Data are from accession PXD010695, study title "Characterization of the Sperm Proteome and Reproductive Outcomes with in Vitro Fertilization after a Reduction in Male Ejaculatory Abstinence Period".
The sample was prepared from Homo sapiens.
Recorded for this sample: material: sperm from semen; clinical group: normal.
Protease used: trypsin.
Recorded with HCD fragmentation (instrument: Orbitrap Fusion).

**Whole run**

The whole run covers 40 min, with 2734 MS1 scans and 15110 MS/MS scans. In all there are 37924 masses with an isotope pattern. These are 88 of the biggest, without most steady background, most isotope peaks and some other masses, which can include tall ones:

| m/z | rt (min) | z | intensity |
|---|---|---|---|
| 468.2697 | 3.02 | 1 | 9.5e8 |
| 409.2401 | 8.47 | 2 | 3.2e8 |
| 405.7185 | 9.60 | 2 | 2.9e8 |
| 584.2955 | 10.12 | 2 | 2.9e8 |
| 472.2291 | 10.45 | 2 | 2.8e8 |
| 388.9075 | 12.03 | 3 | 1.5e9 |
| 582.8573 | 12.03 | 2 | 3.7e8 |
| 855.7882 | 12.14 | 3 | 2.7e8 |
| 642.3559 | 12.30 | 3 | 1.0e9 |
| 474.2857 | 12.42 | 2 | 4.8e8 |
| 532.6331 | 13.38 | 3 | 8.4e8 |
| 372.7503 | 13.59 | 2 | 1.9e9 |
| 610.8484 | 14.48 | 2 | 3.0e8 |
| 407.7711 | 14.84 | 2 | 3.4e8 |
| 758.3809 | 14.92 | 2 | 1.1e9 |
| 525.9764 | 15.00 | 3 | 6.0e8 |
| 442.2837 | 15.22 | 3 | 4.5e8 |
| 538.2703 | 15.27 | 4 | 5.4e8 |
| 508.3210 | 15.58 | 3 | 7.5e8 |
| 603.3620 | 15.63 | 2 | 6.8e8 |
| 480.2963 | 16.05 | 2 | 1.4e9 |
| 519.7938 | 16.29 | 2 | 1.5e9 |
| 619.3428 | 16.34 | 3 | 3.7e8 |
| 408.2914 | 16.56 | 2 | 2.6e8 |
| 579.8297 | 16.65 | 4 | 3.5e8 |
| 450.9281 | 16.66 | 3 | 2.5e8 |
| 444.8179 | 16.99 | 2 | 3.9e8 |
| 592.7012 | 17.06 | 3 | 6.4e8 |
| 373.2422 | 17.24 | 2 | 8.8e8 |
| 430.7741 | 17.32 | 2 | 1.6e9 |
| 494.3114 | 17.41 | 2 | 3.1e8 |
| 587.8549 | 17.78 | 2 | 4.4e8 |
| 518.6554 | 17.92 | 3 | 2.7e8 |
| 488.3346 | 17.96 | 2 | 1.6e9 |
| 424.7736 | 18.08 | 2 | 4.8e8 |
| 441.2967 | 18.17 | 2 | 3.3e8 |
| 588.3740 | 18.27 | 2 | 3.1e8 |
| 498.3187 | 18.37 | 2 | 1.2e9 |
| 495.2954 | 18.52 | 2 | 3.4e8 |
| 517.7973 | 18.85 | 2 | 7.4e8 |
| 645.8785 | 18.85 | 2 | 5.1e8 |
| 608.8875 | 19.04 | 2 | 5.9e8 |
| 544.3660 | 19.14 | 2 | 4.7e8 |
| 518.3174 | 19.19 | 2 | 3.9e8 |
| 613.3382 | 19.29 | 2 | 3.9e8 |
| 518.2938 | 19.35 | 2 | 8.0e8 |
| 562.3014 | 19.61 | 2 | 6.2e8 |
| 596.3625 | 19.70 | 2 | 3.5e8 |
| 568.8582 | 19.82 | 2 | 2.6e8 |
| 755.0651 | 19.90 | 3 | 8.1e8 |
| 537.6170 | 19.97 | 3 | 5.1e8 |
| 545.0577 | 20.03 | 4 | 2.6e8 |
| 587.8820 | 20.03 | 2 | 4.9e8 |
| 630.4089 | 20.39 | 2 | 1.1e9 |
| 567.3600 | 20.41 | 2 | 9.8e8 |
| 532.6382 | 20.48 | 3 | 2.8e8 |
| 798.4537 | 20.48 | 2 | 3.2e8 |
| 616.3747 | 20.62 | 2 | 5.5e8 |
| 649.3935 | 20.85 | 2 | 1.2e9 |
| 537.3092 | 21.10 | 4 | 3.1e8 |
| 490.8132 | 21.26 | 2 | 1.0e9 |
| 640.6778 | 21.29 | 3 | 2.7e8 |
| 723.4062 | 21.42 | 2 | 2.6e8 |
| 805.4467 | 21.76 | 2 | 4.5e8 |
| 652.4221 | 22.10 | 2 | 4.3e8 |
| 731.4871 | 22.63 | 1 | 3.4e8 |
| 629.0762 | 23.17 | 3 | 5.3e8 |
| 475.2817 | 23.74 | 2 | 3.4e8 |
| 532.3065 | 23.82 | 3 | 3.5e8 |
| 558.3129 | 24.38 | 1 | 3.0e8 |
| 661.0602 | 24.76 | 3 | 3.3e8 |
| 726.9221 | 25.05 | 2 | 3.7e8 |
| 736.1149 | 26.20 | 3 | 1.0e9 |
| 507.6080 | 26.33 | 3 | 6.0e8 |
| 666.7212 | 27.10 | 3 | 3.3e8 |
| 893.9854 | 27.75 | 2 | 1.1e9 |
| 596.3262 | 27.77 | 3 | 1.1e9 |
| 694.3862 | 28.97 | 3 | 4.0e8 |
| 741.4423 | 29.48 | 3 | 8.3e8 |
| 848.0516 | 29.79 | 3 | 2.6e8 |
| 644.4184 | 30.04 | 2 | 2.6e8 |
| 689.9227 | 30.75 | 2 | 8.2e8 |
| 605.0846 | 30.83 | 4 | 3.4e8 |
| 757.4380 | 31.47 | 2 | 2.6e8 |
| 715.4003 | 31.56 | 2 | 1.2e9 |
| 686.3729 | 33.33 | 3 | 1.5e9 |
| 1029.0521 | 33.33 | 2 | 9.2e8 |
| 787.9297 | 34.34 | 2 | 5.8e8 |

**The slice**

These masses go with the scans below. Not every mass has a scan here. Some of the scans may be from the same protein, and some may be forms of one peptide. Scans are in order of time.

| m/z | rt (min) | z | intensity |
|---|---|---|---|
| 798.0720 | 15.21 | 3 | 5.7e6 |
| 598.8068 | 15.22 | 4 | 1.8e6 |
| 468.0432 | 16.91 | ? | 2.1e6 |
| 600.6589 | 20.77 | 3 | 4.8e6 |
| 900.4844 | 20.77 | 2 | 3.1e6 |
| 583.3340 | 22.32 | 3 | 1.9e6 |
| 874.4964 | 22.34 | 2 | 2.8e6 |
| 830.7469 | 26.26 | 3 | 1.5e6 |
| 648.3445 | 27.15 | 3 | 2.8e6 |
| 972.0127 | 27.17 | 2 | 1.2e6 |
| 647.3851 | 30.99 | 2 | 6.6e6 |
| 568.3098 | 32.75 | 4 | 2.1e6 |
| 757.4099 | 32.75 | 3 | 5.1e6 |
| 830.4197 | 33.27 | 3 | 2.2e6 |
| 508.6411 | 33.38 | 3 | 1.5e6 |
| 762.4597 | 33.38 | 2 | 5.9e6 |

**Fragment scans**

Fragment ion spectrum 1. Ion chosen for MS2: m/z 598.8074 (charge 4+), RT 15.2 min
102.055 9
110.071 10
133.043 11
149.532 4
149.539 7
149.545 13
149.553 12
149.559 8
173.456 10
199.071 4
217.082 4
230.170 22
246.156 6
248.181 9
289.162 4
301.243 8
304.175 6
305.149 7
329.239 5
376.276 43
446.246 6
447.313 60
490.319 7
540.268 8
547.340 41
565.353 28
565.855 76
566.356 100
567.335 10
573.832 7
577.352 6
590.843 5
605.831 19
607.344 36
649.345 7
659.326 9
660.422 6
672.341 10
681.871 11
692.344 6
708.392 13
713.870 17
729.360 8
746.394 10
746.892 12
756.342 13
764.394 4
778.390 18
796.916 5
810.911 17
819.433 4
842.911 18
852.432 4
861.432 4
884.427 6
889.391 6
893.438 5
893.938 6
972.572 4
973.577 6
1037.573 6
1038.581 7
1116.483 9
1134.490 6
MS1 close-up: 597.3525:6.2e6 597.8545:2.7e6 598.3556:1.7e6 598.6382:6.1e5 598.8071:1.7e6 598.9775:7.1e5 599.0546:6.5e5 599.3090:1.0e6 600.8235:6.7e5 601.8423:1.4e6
Peptide: [+229.1629]-M[+15.9949]YSEPK[+229.1629]SEEETC[+57.0215]AK[+229.1629], secure, 99%
Marked peaks:
102.055 9 immonium E
110.071 10 unknown
133.043 11 immonium C(cam)
149.532 4 unknown
149.539 7 unknown
149.545 13 unknown
149.553 12 unknown
149.559 8 unknown
173.456 10 unknown
199.071 4 unknown
217.082 4 unknown
230.170 22 whole tag
246.156 6 unknown
248.181 9 unknown
289.162 4 unknown
301.243 8 unknown
304.175 6 y3^2+
305.149 7 unknown
329.239 5 unknown
376.276 43 y1
446.246 6 unknown
447.313 60 y2
490.319 7 unknown
540.268 8 b2
547.340 41 unknown
565.353 28 unknown
565.855 76 unknown
566.356 100 unknown
567.335 10 unknown
573.832 7 unknown
577.352 6 unknown
590.843 5 unknown
605.831 19 b6^2+
607.344 36 y3
649.345 7 b7^2+
659.326 9 unknown
660.422 6 unknown
672.341 10 unknown
681.871 11 unknown
692.344 6 b4-64
708.392 13 y4
713.870 17 b8^2+
729.360 8 unknown
746.394 10 unknown
746.892 12 unknown
756.342 13 b4
764.394 4 unknown
778.390 18 b9^2+
796.916 5 unknown
810.911 17 unknown
819.433 4 unknown
842.911 18 b10^2+
852.432 4 unknown
861.432 4 unknown
884.427 6 b11-18^2+
889.391 6 unknown
893.438 5 b11^2+
893.938 6 b11^2+ isotope
972.572 4 unknown
973.577 6 unknown
1037.573 6 unknown
1038.581 7 unknown
1116.483 9 unknown
1134.490 6 unknown

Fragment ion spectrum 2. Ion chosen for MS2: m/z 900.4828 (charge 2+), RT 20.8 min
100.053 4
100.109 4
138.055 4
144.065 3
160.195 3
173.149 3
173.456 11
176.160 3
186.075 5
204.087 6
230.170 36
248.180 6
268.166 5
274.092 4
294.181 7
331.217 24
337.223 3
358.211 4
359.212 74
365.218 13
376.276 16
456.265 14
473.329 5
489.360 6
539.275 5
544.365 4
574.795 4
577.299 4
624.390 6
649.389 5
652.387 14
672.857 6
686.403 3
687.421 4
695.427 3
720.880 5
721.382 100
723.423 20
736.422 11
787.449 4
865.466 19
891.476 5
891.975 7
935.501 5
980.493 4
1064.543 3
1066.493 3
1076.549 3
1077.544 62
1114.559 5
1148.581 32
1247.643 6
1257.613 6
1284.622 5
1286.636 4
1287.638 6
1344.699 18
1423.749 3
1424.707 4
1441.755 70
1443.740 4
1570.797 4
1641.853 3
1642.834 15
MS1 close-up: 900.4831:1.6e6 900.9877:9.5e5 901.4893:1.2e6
Peptide: [+229.1629]-EPPVAPDESC[+57.0215]LK[+229.1629], secure, 99%
Marked peaks:
100.053 4 unknown
100.109 4 unknown
138.055 4 unknown
144.065 3 unknown
160.195 3 unknown
173.149 3 unknown
173.456 11 unknown
176.160 3 unknown
186.075 5 unknown
204.087 6 unknown
230.170 36 whole tag
248.180 6 unknown
268.166 5 internal-PVA
274.092 4 unknown
294.181 7 internal-PPV
331.217 24 a1
337.223 3 unknown
358.211 4 unknown
359.212 74 b1
365.218 13 internal-PPVA
376.276 16 y1
456.265 14 b2
473.329 5 unknown
489.360 6 y2
539.275 5 y7^2+
544.365 4 unknown
574.795 4 y8^2+
577.299 4 internal-PPVAPD
624.390 6 a4
649.389 5 y3
652.387 14 b4
672.857 6 y10^2+
686.403 3 unknown
687.421 4 unknown
695.427 3 a5
720.880 5 unknown
721.382 100 y11^2+
723.423 20 b5
736.422 11 y4
787.449 4 unknown
865.466 19 y5
891.476 5 p-18^2+
891.975 7 p-17^2+
935.501 5 b7
980.493 4 y6
1064.543 3 b8
1066.493 3 unknown
1076.549 3 unknown
1077.544 62 y7
1114.559 5 unknown
1148.581 32 y8
1247.643 6 y9
1257.613 6 unknown
1284.622 5 unknown
1286.636 4 unknown
1287.638 6 unknown
1344.699 18 y10
1423.749 3 y11-18
1424.707 4 unknown
1441.755 70 y11
1443.740 4 unknown
1570.797 4 unknown
1641.853 3 unknown
1642.834 15 unknown

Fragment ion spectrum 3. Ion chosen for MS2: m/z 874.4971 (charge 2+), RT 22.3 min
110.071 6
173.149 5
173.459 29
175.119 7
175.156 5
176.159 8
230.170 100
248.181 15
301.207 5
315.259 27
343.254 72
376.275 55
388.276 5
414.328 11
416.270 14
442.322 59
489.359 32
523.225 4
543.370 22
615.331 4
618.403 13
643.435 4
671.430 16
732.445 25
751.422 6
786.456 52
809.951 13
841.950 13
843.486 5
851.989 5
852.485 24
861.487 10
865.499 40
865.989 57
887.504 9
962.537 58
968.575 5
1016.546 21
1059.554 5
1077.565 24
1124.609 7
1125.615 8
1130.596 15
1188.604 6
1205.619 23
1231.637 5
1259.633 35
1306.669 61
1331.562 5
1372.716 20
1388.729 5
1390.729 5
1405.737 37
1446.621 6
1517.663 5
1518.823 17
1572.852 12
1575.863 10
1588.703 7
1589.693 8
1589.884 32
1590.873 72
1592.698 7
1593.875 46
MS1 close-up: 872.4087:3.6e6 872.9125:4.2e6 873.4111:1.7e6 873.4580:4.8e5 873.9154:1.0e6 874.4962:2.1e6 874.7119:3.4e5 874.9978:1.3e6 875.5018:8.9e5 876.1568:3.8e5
Peptide: [+229.1629]-LVTQDTENELK[+229.1629], secure, 99%
Marked peaks:
110.071 6 unknown
173.149 5 unknown
173.459 29 unknown
175.119 7 unknown
175.156 5 unknown
176.159 8 unknown
230.170 100 whole tag
248.181 15 unknown
301.207 5 unknown
315.259 27 a1
343.254 72 b1
376.275 55 y1
388.276 5 unknown
414.328 11 a2
416.270 14 unknown
442.322 59 b2
489.359 32 y2
523.225 4 unknown
543.370 22 b3
615.331 4 unknown
618.403 13 y3
643.435 4 a4
671.430 16 b4
732.445 25 y4
751.422 6 unknown
786.456 52 b5
809.951 13 unknown
841.950 13 unknown
843.486 5 y5-18
851.989 5 unknown
852.485 24 unknown
861.487 10 y5
865.499 40 p-18^2+
865.989 57 p-17^2+
887.504 9 b6
962.537 58 y6
968.575 5 unknown
1016.546 21 b7
1059.554 5 y7-18
1077.565 24 y7
1124.609 7 unknown
1125.615 8 unknown
1130.596 15 b8
1188.604 6 y8-17
1205.619 23 y8
1231.637 5 a9
1259.633 35 b9
1306.669 61 y9
1331.562 5 unknown
1372.716 20 b10
1388.729 5 unknown
1390.729 5 unknown
1405.737 37 y10
1446.621 6 unknown
1517.663 5 unknown
1518.823 17 unknown
1572.852 12 unknown
1575.863 10 unknown
1588.703 7 unknown
1589.693 8 unknown
1589.884 32 unknown
1590.873 72 unknown
1592.698 7 unknown
1593.875 46 unknown

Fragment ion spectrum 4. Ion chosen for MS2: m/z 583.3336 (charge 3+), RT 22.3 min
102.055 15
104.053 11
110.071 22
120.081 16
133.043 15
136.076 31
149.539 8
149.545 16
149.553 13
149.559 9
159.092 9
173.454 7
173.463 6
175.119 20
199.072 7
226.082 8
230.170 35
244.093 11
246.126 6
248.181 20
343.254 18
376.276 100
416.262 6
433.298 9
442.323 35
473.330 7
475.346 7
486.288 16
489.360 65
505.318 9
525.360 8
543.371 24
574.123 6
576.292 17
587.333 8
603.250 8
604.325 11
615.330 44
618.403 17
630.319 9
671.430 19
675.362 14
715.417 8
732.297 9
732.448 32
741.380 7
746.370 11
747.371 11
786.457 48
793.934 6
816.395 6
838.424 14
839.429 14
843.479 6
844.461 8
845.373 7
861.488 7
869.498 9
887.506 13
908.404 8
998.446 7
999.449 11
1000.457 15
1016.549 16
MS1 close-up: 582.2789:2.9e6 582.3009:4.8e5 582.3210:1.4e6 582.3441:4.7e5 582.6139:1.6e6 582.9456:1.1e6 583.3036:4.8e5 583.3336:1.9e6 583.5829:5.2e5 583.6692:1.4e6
Same neutral mass as scan 3, in a different charge state and at about the same time. Shared peaks include that scan's b5, b6, b7, y1, y2, y3, y4 and y5.
Peptide: [+229.1629]-LVTQDTENELK[+229.1629], secure, 99%
Marked peaks:
102.055 15 immonium E
104.053 11 unknown
110.071 22 unknown
120.081 16 unknown
133.043 15 unknown
136.076 31 unknown
149.539 8 unknown
149.545 16 unknown
149.553 13 unknown
149.559 9 unknown
159.092 9 unknown
173.454 7 unknown
173.463 6 unknown
175.119 20 unknown
199.072 7 unknown
226.082 8 unknown
230.170 35 whole tag
244.093 11 internal-QD
246.126 6 unknown
248.181 20 unknown
343.254 18 b1
376.276 100 y1
416.262 6 unknown
433.298 9 unknown
442.323 35 b2
473.330 7 unknown
475.346 7 unknown
486.288 16 unknown
489.360 65 y2
505.318 9 unknown
525.360 8 b3-18
543.371 24 b3
574.123 6 unknown
576.292 17 unknown
587.333 8 unknown
603.250 8 unknown
604.325 11 unknown
615.330 44 unknown
618.403 17 y3
630.319 9 unknown
671.430 19 b4
675.362 14 unknown
715.417 8 y4-17
732.297 9 unknown
732.448 32 y4
741.380 7 unknown
746.370 11 unknown
747.371 11 unknown
786.457 48 b5
793.934 6 unknown
816.395 6 unknown
838.424 14 unknown
839.429 14 unknown
843.479 6 y5-18
844.461 8 y5-17
845.373 7 unknown
861.488 7 y5
869.498 9 b6-18
887.506 13 b6
908.404 8 unknown
998.446 7 unknown
999.449 11 unknown
1000.457 15 unknown
1016.549 16 b7

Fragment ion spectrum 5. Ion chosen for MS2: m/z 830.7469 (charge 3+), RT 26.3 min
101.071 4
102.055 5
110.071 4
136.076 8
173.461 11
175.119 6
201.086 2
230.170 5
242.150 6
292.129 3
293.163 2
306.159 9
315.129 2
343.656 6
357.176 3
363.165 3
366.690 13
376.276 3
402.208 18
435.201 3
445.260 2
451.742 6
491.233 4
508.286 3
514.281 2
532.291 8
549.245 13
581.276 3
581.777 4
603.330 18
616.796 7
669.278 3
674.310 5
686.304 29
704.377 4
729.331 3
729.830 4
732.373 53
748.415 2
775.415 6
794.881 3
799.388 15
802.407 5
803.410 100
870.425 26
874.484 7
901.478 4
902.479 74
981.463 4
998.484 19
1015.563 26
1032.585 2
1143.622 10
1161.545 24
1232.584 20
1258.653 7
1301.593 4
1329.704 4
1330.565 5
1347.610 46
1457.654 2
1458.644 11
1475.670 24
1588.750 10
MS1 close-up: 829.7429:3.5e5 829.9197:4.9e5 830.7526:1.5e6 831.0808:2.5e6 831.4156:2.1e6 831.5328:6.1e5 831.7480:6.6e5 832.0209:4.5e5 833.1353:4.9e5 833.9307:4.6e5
Peptide: [+229.1629]-GTGSAEAVLQN[+0.9840]AYQAIHNEMR, secure, 99%
Marked peaks:
101.071 4 immonium Q
102.055 5 immonium E
110.071 4 immonium H
136.076 8 immonium Y
173.461 11 unknown
175.119 6 y1
201.086 2 internal-AE
230.170 5 whole tag
242.150 6 internal-LQ
292.129 3 internal-YQ
293.163 2 unknown
306.159 9 y2
315.129 2 internal-QN[+0.9840]A
343.656 6 y5^2+
357.176 3 internal-LQN[+0.9840]
363.165 3 internal-AYQ
366.690 13 unknown
376.276 3 unknown
402.208 18 unknown
435.201 3 y3
445.260 2 b3
451.742 6 unknown
491.233 4 y8-17^2+
508.286 3 unknown
514.281 2 b4-18
532.291 8 b4
549.245 13 y4
581.276 3 y9^2+
581.777 4 y9^2+ isotope
603.330 18 b5
616.796 7 y10^2+
669.278 3 y5-17
674.310 5 y11^2+
686.304 29 y5
704.377 4 a6
729.331 3 y12-18^2+
729.830 4 y12-17^2+
732.373 53 b6
748.415 2 unknown
775.415 6 a7
794.881 3 y13^2+
799.388 15 y6
802.407 5 unknown
803.410 100 b7
870.425 26 y7
874.484 7 a8
901.478 4 unknown
902.479 74 b8
981.463 4 y8-17
998.484 19 y8
1015.563 26 b9
1032.585 2 unknown
1143.622 10 b10
1161.545 24 y9
1232.584 20 y10
1258.653 7 b11
1301.593 4 unknown
1329.704 4 unknown
1330.565 5 unknown
1347.610 46 y11
1457.654 2 y12-18
1458.644 11 y12-17
1475.670 24 y12
1588.750 10 y13

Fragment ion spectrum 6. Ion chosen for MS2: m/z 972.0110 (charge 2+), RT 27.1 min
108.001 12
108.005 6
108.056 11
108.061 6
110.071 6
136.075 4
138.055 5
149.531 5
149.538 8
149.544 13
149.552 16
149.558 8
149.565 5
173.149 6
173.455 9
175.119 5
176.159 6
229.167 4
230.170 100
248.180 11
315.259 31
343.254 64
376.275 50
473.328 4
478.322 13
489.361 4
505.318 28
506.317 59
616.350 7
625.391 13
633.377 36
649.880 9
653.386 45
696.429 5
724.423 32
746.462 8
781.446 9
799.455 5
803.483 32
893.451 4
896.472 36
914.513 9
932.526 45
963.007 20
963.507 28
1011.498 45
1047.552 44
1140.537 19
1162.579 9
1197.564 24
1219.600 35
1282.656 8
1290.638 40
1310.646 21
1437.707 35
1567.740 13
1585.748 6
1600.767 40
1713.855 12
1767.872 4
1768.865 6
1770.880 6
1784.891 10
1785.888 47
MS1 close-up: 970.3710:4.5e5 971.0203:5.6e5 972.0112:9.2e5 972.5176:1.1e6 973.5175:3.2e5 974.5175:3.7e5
Peptide: [+229.1629]-LYFAGDDEGIQEK[+229.1629], secure, 99%
Marked peaks:
108.001 12 unknown
108.005 6 unknown
108.056 11 unknown
108.061 6 unknown
110.071 6 unknown
136.075 4 immonium Y
138.055 5 unknown
149.531 5 unknown
149.538 8 unknown
149.544 13 unknown
149.552 16 unknown
149.558 8 unknown
149.565 5 unknown
173.149 6 unknown
173.455 9 unknown
175.119 5 unknown
176.159 6 unknown
229.167 4 unknown
230.170 100 whole tag
248.180 11 unknown
315.259 31 a1
343.254 64 b1
376.275 50 y1
473.328 4 unknown
478.322 13 a2
489.361 4 unknown
505.318 28 y2
506.317 59 b2
616.350 7 y3-17
625.391 13 a3
633.377 36 y3
649.880 9 unknown
653.386 45 b3
696.429 5 a4
724.423 32 b4
746.462 8 y4
781.446 9 b5
799.455 5 unknown
803.483 32 y5
893.451 4 unknown
896.472 36 b6
914.513 9 y6-18
932.526 45 y6
963.007 20 p-18^2+
963.507 28 p-17^2+
1011.498 45 b7
1047.552 44 y7
1140.537 19 b8
1162.579 9 y8
1197.564 24 b9
1219.600 35 y9
1282.656 8 a10
1290.638 40 y10
1310.646 21 b10
1437.707 35 y11
1567.740 13 b12
1585.748 6 unknown
1600.767 40 y12
1713.855 12 unknown
1767.872 4 unknown
1768.865 6 unknown
1770.880 6 unknown
1784.891 10 unknown
1785.888 47 unknown

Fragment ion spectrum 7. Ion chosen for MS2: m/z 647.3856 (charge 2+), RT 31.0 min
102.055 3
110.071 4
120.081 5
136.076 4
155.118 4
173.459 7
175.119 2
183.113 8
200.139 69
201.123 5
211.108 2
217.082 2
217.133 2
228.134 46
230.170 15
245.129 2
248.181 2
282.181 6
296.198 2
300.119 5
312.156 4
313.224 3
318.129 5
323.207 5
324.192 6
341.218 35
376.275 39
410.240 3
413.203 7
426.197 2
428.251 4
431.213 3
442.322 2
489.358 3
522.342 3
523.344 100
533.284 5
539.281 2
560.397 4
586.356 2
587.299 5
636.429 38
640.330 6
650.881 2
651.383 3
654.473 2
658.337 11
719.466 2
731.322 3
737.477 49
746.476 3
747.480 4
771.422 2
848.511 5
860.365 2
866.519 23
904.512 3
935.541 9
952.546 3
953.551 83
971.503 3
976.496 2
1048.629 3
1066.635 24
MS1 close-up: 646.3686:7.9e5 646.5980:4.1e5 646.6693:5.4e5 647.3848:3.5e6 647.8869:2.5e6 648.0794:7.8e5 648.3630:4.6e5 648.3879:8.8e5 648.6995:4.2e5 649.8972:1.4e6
Peptide: NLLSETIFK[+229.1629], secure, 99%
Marked peaks:
102.055 3 immonium E
110.071 4 unknown
120.081 5 immonium F
136.076 4 unknown
155.118 4 unknown
173.459 7 unknown
175.119 2 unknown
183.113 8 internal-LS-18
200.139 69 a2
201.123 5 internal-LS
211.108 2 b2-17
217.082 2 internal-SE
217.133 2 unknown
228.134 46 b2
230.170 15 whole tag
245.129 2 unknown
248.181 2 unknown
282.181 6 unknown
296.198 2 unknown
300.119 5 internal-SET-18
312.156 4 unknown
313.224 3 a3
318.129 5 internal-SET
323.207 5 b3-18
324.192 6 b3-17
341.218 35 b3
376.275 39 y1
410.240 3 b4-18
413.203 7 unknown
426.197 2 unknown
428.251 4 b4
431.213 3 internal-LSET
442.322 2 unknown
489.358 3 unknown
522.342 3 unknown
523.344 100 y2
533.284 5 unknown
539.281 2 b5-18
560.397 4 unknown
586.356 2 unknown
587.299 5 unknown
636.429 38 y3
640.330 6 b6-18
650.881 2 unknown
651.383 3 unknown
654.473 2 unknown
658.337 11 b6
719.466 2 y4-18
731.322 3 unknown
737.477 49 y4
746.476 3 unknown
747.480 4 unknown
771.422 2 b7
848.511 5 y5-18
860.365 2 unknown
866.519 23 y5
904.512 3 unknown
935.541 9 y6-18
952.546 3 unknown
953.551 83 y6
971.503 3 unknown
976.496 2 unknown
1048.629 3 y7-18
1066.635 24 y7

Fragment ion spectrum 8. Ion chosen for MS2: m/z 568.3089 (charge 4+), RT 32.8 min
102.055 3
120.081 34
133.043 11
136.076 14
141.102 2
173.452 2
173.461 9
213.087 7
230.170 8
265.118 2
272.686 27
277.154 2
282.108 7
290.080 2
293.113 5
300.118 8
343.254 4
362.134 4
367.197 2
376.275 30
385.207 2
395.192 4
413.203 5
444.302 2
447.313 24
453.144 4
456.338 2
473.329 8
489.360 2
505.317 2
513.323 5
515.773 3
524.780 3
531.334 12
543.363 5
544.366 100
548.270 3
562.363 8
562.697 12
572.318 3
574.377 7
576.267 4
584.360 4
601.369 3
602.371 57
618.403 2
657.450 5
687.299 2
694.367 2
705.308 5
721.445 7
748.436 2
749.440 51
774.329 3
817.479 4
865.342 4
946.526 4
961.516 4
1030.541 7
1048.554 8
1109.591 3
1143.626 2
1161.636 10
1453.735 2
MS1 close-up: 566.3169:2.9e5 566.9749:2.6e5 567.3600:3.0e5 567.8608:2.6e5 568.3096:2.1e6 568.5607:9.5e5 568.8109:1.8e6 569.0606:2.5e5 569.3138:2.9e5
Peptide: [+229.1629]-LTSAFPDSLYEC[+57.0215]LPAK[+229.1629], secure, 99%
Marked peaks:
102.055 3 immonium E
120.081 34 immonium F
133.043 11 immonium C(cam)
136.076 14 immonium Y
141.102 2 unknown
173.452 2 unknown
173.461 9 unknown
213.087 7 internal-PD
230.170 8 whole tag
265.118 2 internal-YE-28
272.686 27 y3^2+
277.154 2 internal-LY
282.108 7 internal-PDS-18
290.080 2 internal-EC[+57.0215]
293.113 5 internal-YE
300.118 8 internal-PDS
343.254 4 b1
362.134 4 unknown
367.197 2 unknown
376.275 30 y1
385.207 2 unknown
395.192 4 unknown
413.203 5 internal-PDSL
444.302 2 b2
447.313 24 y2
453.144 4 internal-YEC[+57.0215]
456.338 2 unknown
473.329 8 unknown
489.360 2 unknown
505.317 2 unknown
513.323 5 b3-18
515.773 3 unknown
524.780 3 unknown
531.334 12 b3
543.363 5 unknown
544.366 100 y3
548.270 3 unknown
562.363 8 unknown
562.697 12 unknown
572.318 3 unknown
574.377 7 a4
576.267 4 internal-PDSLY
584.360 4 b4-18
601.369 3 unknown
602.371 57 b4
618.403 2 unknown
657.450 5 y4
687.299 2 unknown
694.367 2 unknown
705.308 5 internal-PDSLYE
721.445 7 a5
748.436 2 unknown
749.440 51 b5
774.329 3 unknown
817.479 4 y5
865.342 4 unknown
946.526 4 y6
961.516 4 b7
1030.541 7 b8-18
1048.554 8 b8
1109.591 3 y7
1143.626 2 b9-18
1161.636 10 b9
1453.735 2 b11

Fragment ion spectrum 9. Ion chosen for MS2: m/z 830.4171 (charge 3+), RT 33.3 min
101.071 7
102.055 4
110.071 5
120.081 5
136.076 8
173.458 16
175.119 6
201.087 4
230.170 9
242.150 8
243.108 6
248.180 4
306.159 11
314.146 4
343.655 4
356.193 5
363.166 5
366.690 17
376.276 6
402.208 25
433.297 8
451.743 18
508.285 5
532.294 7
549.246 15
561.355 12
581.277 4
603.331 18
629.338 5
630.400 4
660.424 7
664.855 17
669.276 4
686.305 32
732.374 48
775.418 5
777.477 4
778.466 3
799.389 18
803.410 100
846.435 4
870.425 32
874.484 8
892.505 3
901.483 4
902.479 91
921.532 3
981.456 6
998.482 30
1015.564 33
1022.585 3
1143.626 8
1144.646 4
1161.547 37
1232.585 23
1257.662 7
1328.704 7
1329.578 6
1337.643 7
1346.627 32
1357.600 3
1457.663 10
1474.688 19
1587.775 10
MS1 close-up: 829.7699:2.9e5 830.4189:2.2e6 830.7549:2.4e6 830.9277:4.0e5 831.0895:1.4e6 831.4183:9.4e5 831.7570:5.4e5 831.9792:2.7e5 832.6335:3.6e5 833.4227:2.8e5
Compared with scan 5, this peptide measures about 0.99 Da lighter. Recurring here: scan 5's y5, y5^2+, y6, y7, y8, y9, y9^2+ and y10. Moved by the same mass: scan 5's b11 to 1257.662, y11 to 1346.627, y12 to 1474.688, y13 to 1587.775.
Peptide: [+229.1629]-GTGSAEAVLQNAYQAIHNEMR, secure, 99%
Marked peaks:
101.071 7 immonium Q
102.055 4 immonium E
110.071 5 immonium H
120.081 5 unknown
136.076 8 immonium Y
173.458 16 unknown
175.119 6 y1
201.087 4 internal-AE
230.170 9 whole tag
242.150 8 internal-LQ
243.108 6 internal-QN
248.180 4 unknown
306.159 11 y2
314.146 4 internal-QNA
343.655 4 y5^2+
356.193 5 internal-LQN
363.166 5 internal-AYQ
366.690 17 unknown
376.276 6 unknown
402.208 25 unknown
433.297 8 unknown
451.743 18 unknown
508.285 5 unknown
532.294 7 b4
549.246 15 y4
561.355 12 unknown
581.277 4 y9^2+
603.331 18 b5
629.338 5 unknown
630.400 4 unknown
660.424 7 unknown
664.855 17 unknown
669.276 4 y5-17
686.305 32 y5
732.374 48 b6
775.418 5 a7
777.477 4 unknown
778.466 3 unknown
799.389 18 y6
803.410 100 b7
846.435 4 unknown
870.425 32 y7
874.484 8 a8
892.505 3 unknown
901.483 4 unknown
902.479 91 b8
921.532 3 unknown
981.456 6 y8-17
998.482 30 y8
1015.564 33 b9
1022.585 3 unknown
1143.626 8 b10
1144.646 4 unknown
1161.547 37 y9
1232.585 23 y10
1257.662 7 b11
1328.704 7 b12
1329.578 6 unknown
1337.643 7 unknown
1346.627 32 y11
1357.600 3 unknown
1457.663 10 y12-17
1474.688 19 y12
1587.775 10 y13

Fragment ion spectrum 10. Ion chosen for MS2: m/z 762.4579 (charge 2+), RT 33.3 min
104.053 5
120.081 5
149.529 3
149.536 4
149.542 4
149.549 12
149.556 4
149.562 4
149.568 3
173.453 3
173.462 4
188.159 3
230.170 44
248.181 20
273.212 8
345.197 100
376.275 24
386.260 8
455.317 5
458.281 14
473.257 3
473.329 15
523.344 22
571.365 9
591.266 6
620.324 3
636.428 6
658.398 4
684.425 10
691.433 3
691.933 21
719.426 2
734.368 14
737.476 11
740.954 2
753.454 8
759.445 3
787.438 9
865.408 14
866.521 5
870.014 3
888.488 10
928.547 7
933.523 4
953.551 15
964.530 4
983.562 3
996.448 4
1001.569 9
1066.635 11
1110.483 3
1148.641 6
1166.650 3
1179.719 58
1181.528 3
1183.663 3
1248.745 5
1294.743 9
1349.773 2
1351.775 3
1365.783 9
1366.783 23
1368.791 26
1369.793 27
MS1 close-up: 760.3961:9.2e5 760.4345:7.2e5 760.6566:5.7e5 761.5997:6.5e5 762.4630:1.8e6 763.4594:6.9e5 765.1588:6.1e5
Against scan 7, the neutral mass is about 230.14 Da heavier. Recurring here: scan 7's y1, y2, y3, y4, y5, y6 and y7. Moved by the same mass: scan 7's b2 to 458.281, b3 to 571.365, b4 to 658.398, b6 to 888.488, b7 to 1001.569.
Peptide: [+229.1629]-N[+0.9840]LLSETIFK[+229.1629], secure, 99%
Marked peaks:
104.053 5 unknown
120.081 5 immonium F
149.529 3 unknown
149.536 4 unknown
149.542 4 unknown
149.549 12 unknown
149.556 4 unknown
149.562 4 unknown
149.568 3 unknown
173.453 3 unknown
173.462 4 unknown
188.159 3 unknown
230.170 44 whole tag
248.181 20 unknown
273.212 8 unknown
345.197 100 b1
376.275 24 y1
386.260 8 unknown
455.317 5 unknown
458.281 14 b2
473.257 3 unknown
473.329 15 unknown
523.344 22 y2
571.365 9 b3
591.266 6 unknown
620.324 3 unknown
636.428 6 y3
658.398 4 b4
684.425 10 unknown
691.433 3 unknown
691.933 21 unknown
719.426 2 unknown
734.368 14 unknown
737.476 11 y4
740.954 2 unknown
753.454 8 p-18^2+
759.445 3 a5
787.438 9 b5
865.408 14 unknown
866.521 5 y5
870.014 3 unknown
888.488 10 b6
928.547 7 unknown
933.523 4 unknown
953.551 15 y6
964.530 4 unknown
983.562 3 b7-18
996.448 4 unknown
1001.569 9 b7
1066.635 11 y7
1110.483 3 unknown
1148.641 6 b8
1166.650 3 unknown
1179.719 58 y8
1181.528 3 unknown
1183.663 3 unknown
1248.745 5 unknown
1294.743 9 unknown
1349.773 2 unknown
1351.775 3 unknown
1365.783 9 unknown
1366.783 23 unknown
1368.791 26 unknown
1369.793 27 unknown

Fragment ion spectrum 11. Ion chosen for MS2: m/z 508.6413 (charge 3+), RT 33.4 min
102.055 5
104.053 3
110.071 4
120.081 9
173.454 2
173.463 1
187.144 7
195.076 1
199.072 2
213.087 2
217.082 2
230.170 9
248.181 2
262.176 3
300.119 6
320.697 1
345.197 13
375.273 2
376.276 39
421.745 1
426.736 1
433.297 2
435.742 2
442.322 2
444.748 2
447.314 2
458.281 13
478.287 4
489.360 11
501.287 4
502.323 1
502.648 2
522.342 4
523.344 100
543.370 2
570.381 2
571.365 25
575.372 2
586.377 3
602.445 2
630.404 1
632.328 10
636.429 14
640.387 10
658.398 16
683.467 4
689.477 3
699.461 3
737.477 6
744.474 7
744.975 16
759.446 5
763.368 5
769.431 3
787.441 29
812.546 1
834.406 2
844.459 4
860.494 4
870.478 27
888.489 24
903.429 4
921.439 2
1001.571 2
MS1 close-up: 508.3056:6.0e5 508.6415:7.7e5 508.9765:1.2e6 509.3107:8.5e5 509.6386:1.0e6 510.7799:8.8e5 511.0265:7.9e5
Same neutral mass as scan 10, in a different charge state and at about the same time. The peaks in common include scan 10's b4, b5, b6, b7, y1, y2, y3 and y4.
Peptide: [+229.1629]-N[+0.9840]LLSETIFK[+229.1629], secure, 99%
Marked peaks:
102.055 5 immonium E
104.053 3 unknown
110.071 4 unknown
120.081 9 immonium F
173.454 2 unknown
173.463 1 unknown
187.144 7 unknown
195.076 1 unknown
199.072 2 internal-SE-18
213.087 2 unknown
217.082 2 internal-SE
230.170 9 whole tag
248.181 2 unknown
262.176 3 y2^2+
300.119 6 unknown
320.697 1 unknown
345.197 13 b1
375.273 2 unknown
376.276 39 y1
421.745 1 unknown
426.736 1 unknown
433.297 2 unknown
435.742 2 unknown
442.322 2 unknown
444.748 2 unknown
447.314 2 unknown
458.281 13 b2
478.287 4 unknown
489.360 11 unknown
501.287 4 unknown
502.323 1 unknown
502.648 2 unknown
522.342 4 unknown
523.344 100 y2
543.370 2 a3
570.381 2 unknown
571.365 25 b3
575.372 2 unknown
586.377 3 unknown
602.445 2 unknown
630.404 1 a4
632.328 10 unknown
636.429 14 y3
640.387 10 b4-18
658.398 16 b4
683.467 4 unknown
689.477 3 unknown
699.461 3 unknown
737.477 6 y4
744.474 7 unknown
744.975 16 unknown
759.446 5 a5
763.368 5 unknown
769.431 3 b5-18
787.441 29 b5
812.546 1 unknown
834.406 2 unknown
844.459 4 unknown
860.494 4 a6
870.478 27 b6-18
888.489 24 b6
903.429 4 unknown
921.439 2 unknown
1001.571 2 b7

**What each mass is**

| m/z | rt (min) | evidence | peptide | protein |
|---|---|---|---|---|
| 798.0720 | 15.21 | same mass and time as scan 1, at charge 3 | [+229.1629]-M[+15.9949]YSEPK[+229.1629]SEEETC[+57.0215]AK[+229.1629] | AKAP3 |
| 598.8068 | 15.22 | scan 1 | [+229.1629]-M[+15.9949]YSEPK[+229.1629]SEEETC[+57.0215]AK[+229.1629] | AKAP3 |
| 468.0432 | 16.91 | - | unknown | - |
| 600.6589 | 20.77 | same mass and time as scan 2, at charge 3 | [+229.1629]-EPPVAPDESC[+57.0215]LK[+229.1629] | AKAP3 |
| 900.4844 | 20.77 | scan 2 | [+229.1629]-EPPVAPDESC[+57.0215]LK[+229.1629] | AKAP3 |
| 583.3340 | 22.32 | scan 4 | [+229.1629]-LVTQDTENELK[+229.1629] | STAT5B (or a close relative) |
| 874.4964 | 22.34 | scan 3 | [+229.1629]-LVTQDTENELK[+229.1629] | STAT5B (or a close relative) |
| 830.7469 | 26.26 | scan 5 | [+229.1629]-GTGSAEAVLQN[+0.9840]AYQAIHNEMR | AKAP3 |
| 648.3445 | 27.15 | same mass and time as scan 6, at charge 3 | [+229.1629]-LYFAGDDEGIQEK[+229.1629] | AKAP3 |
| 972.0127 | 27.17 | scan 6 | [+229.1629]-LYFAGDDEGIQEK[+229.1629] | AKAP3 |
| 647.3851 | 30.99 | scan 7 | NLLSETIFK[+229.1629] | AKAP3 |
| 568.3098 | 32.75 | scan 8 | [+229.1629]-LTSAFPDSLYEC[+57.0215]LPAK[+229.1629] | AKAP3 |
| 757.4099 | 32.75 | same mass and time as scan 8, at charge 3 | [+229.1629]-LTSAFPDSLYEC[+57.0215]LPAK[+229.1629] | AKAP3 |
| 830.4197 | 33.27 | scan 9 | [+229.1629]-GTGSAEAVLQNAYQAIHNEMR | AKAP3 |
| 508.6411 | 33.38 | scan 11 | [+229.1629]-N[+0.9840]LLSETIFK[+229.1629] | AKAP3 |
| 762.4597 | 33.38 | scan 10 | [+229.1629]-N[+0.9840]LLSETIFK[+229.1629] | AKAP3 |

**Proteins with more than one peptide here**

- Scans 1, 2, 5, 6, 7, 8, 9, 10 and 11: 6 peptides of A-kinase anchor protein 3 (AKAP3, O75969). These scans cover residues 434-447, 563-574, 600-608, 706-742 and 790-802 of its 853 residues.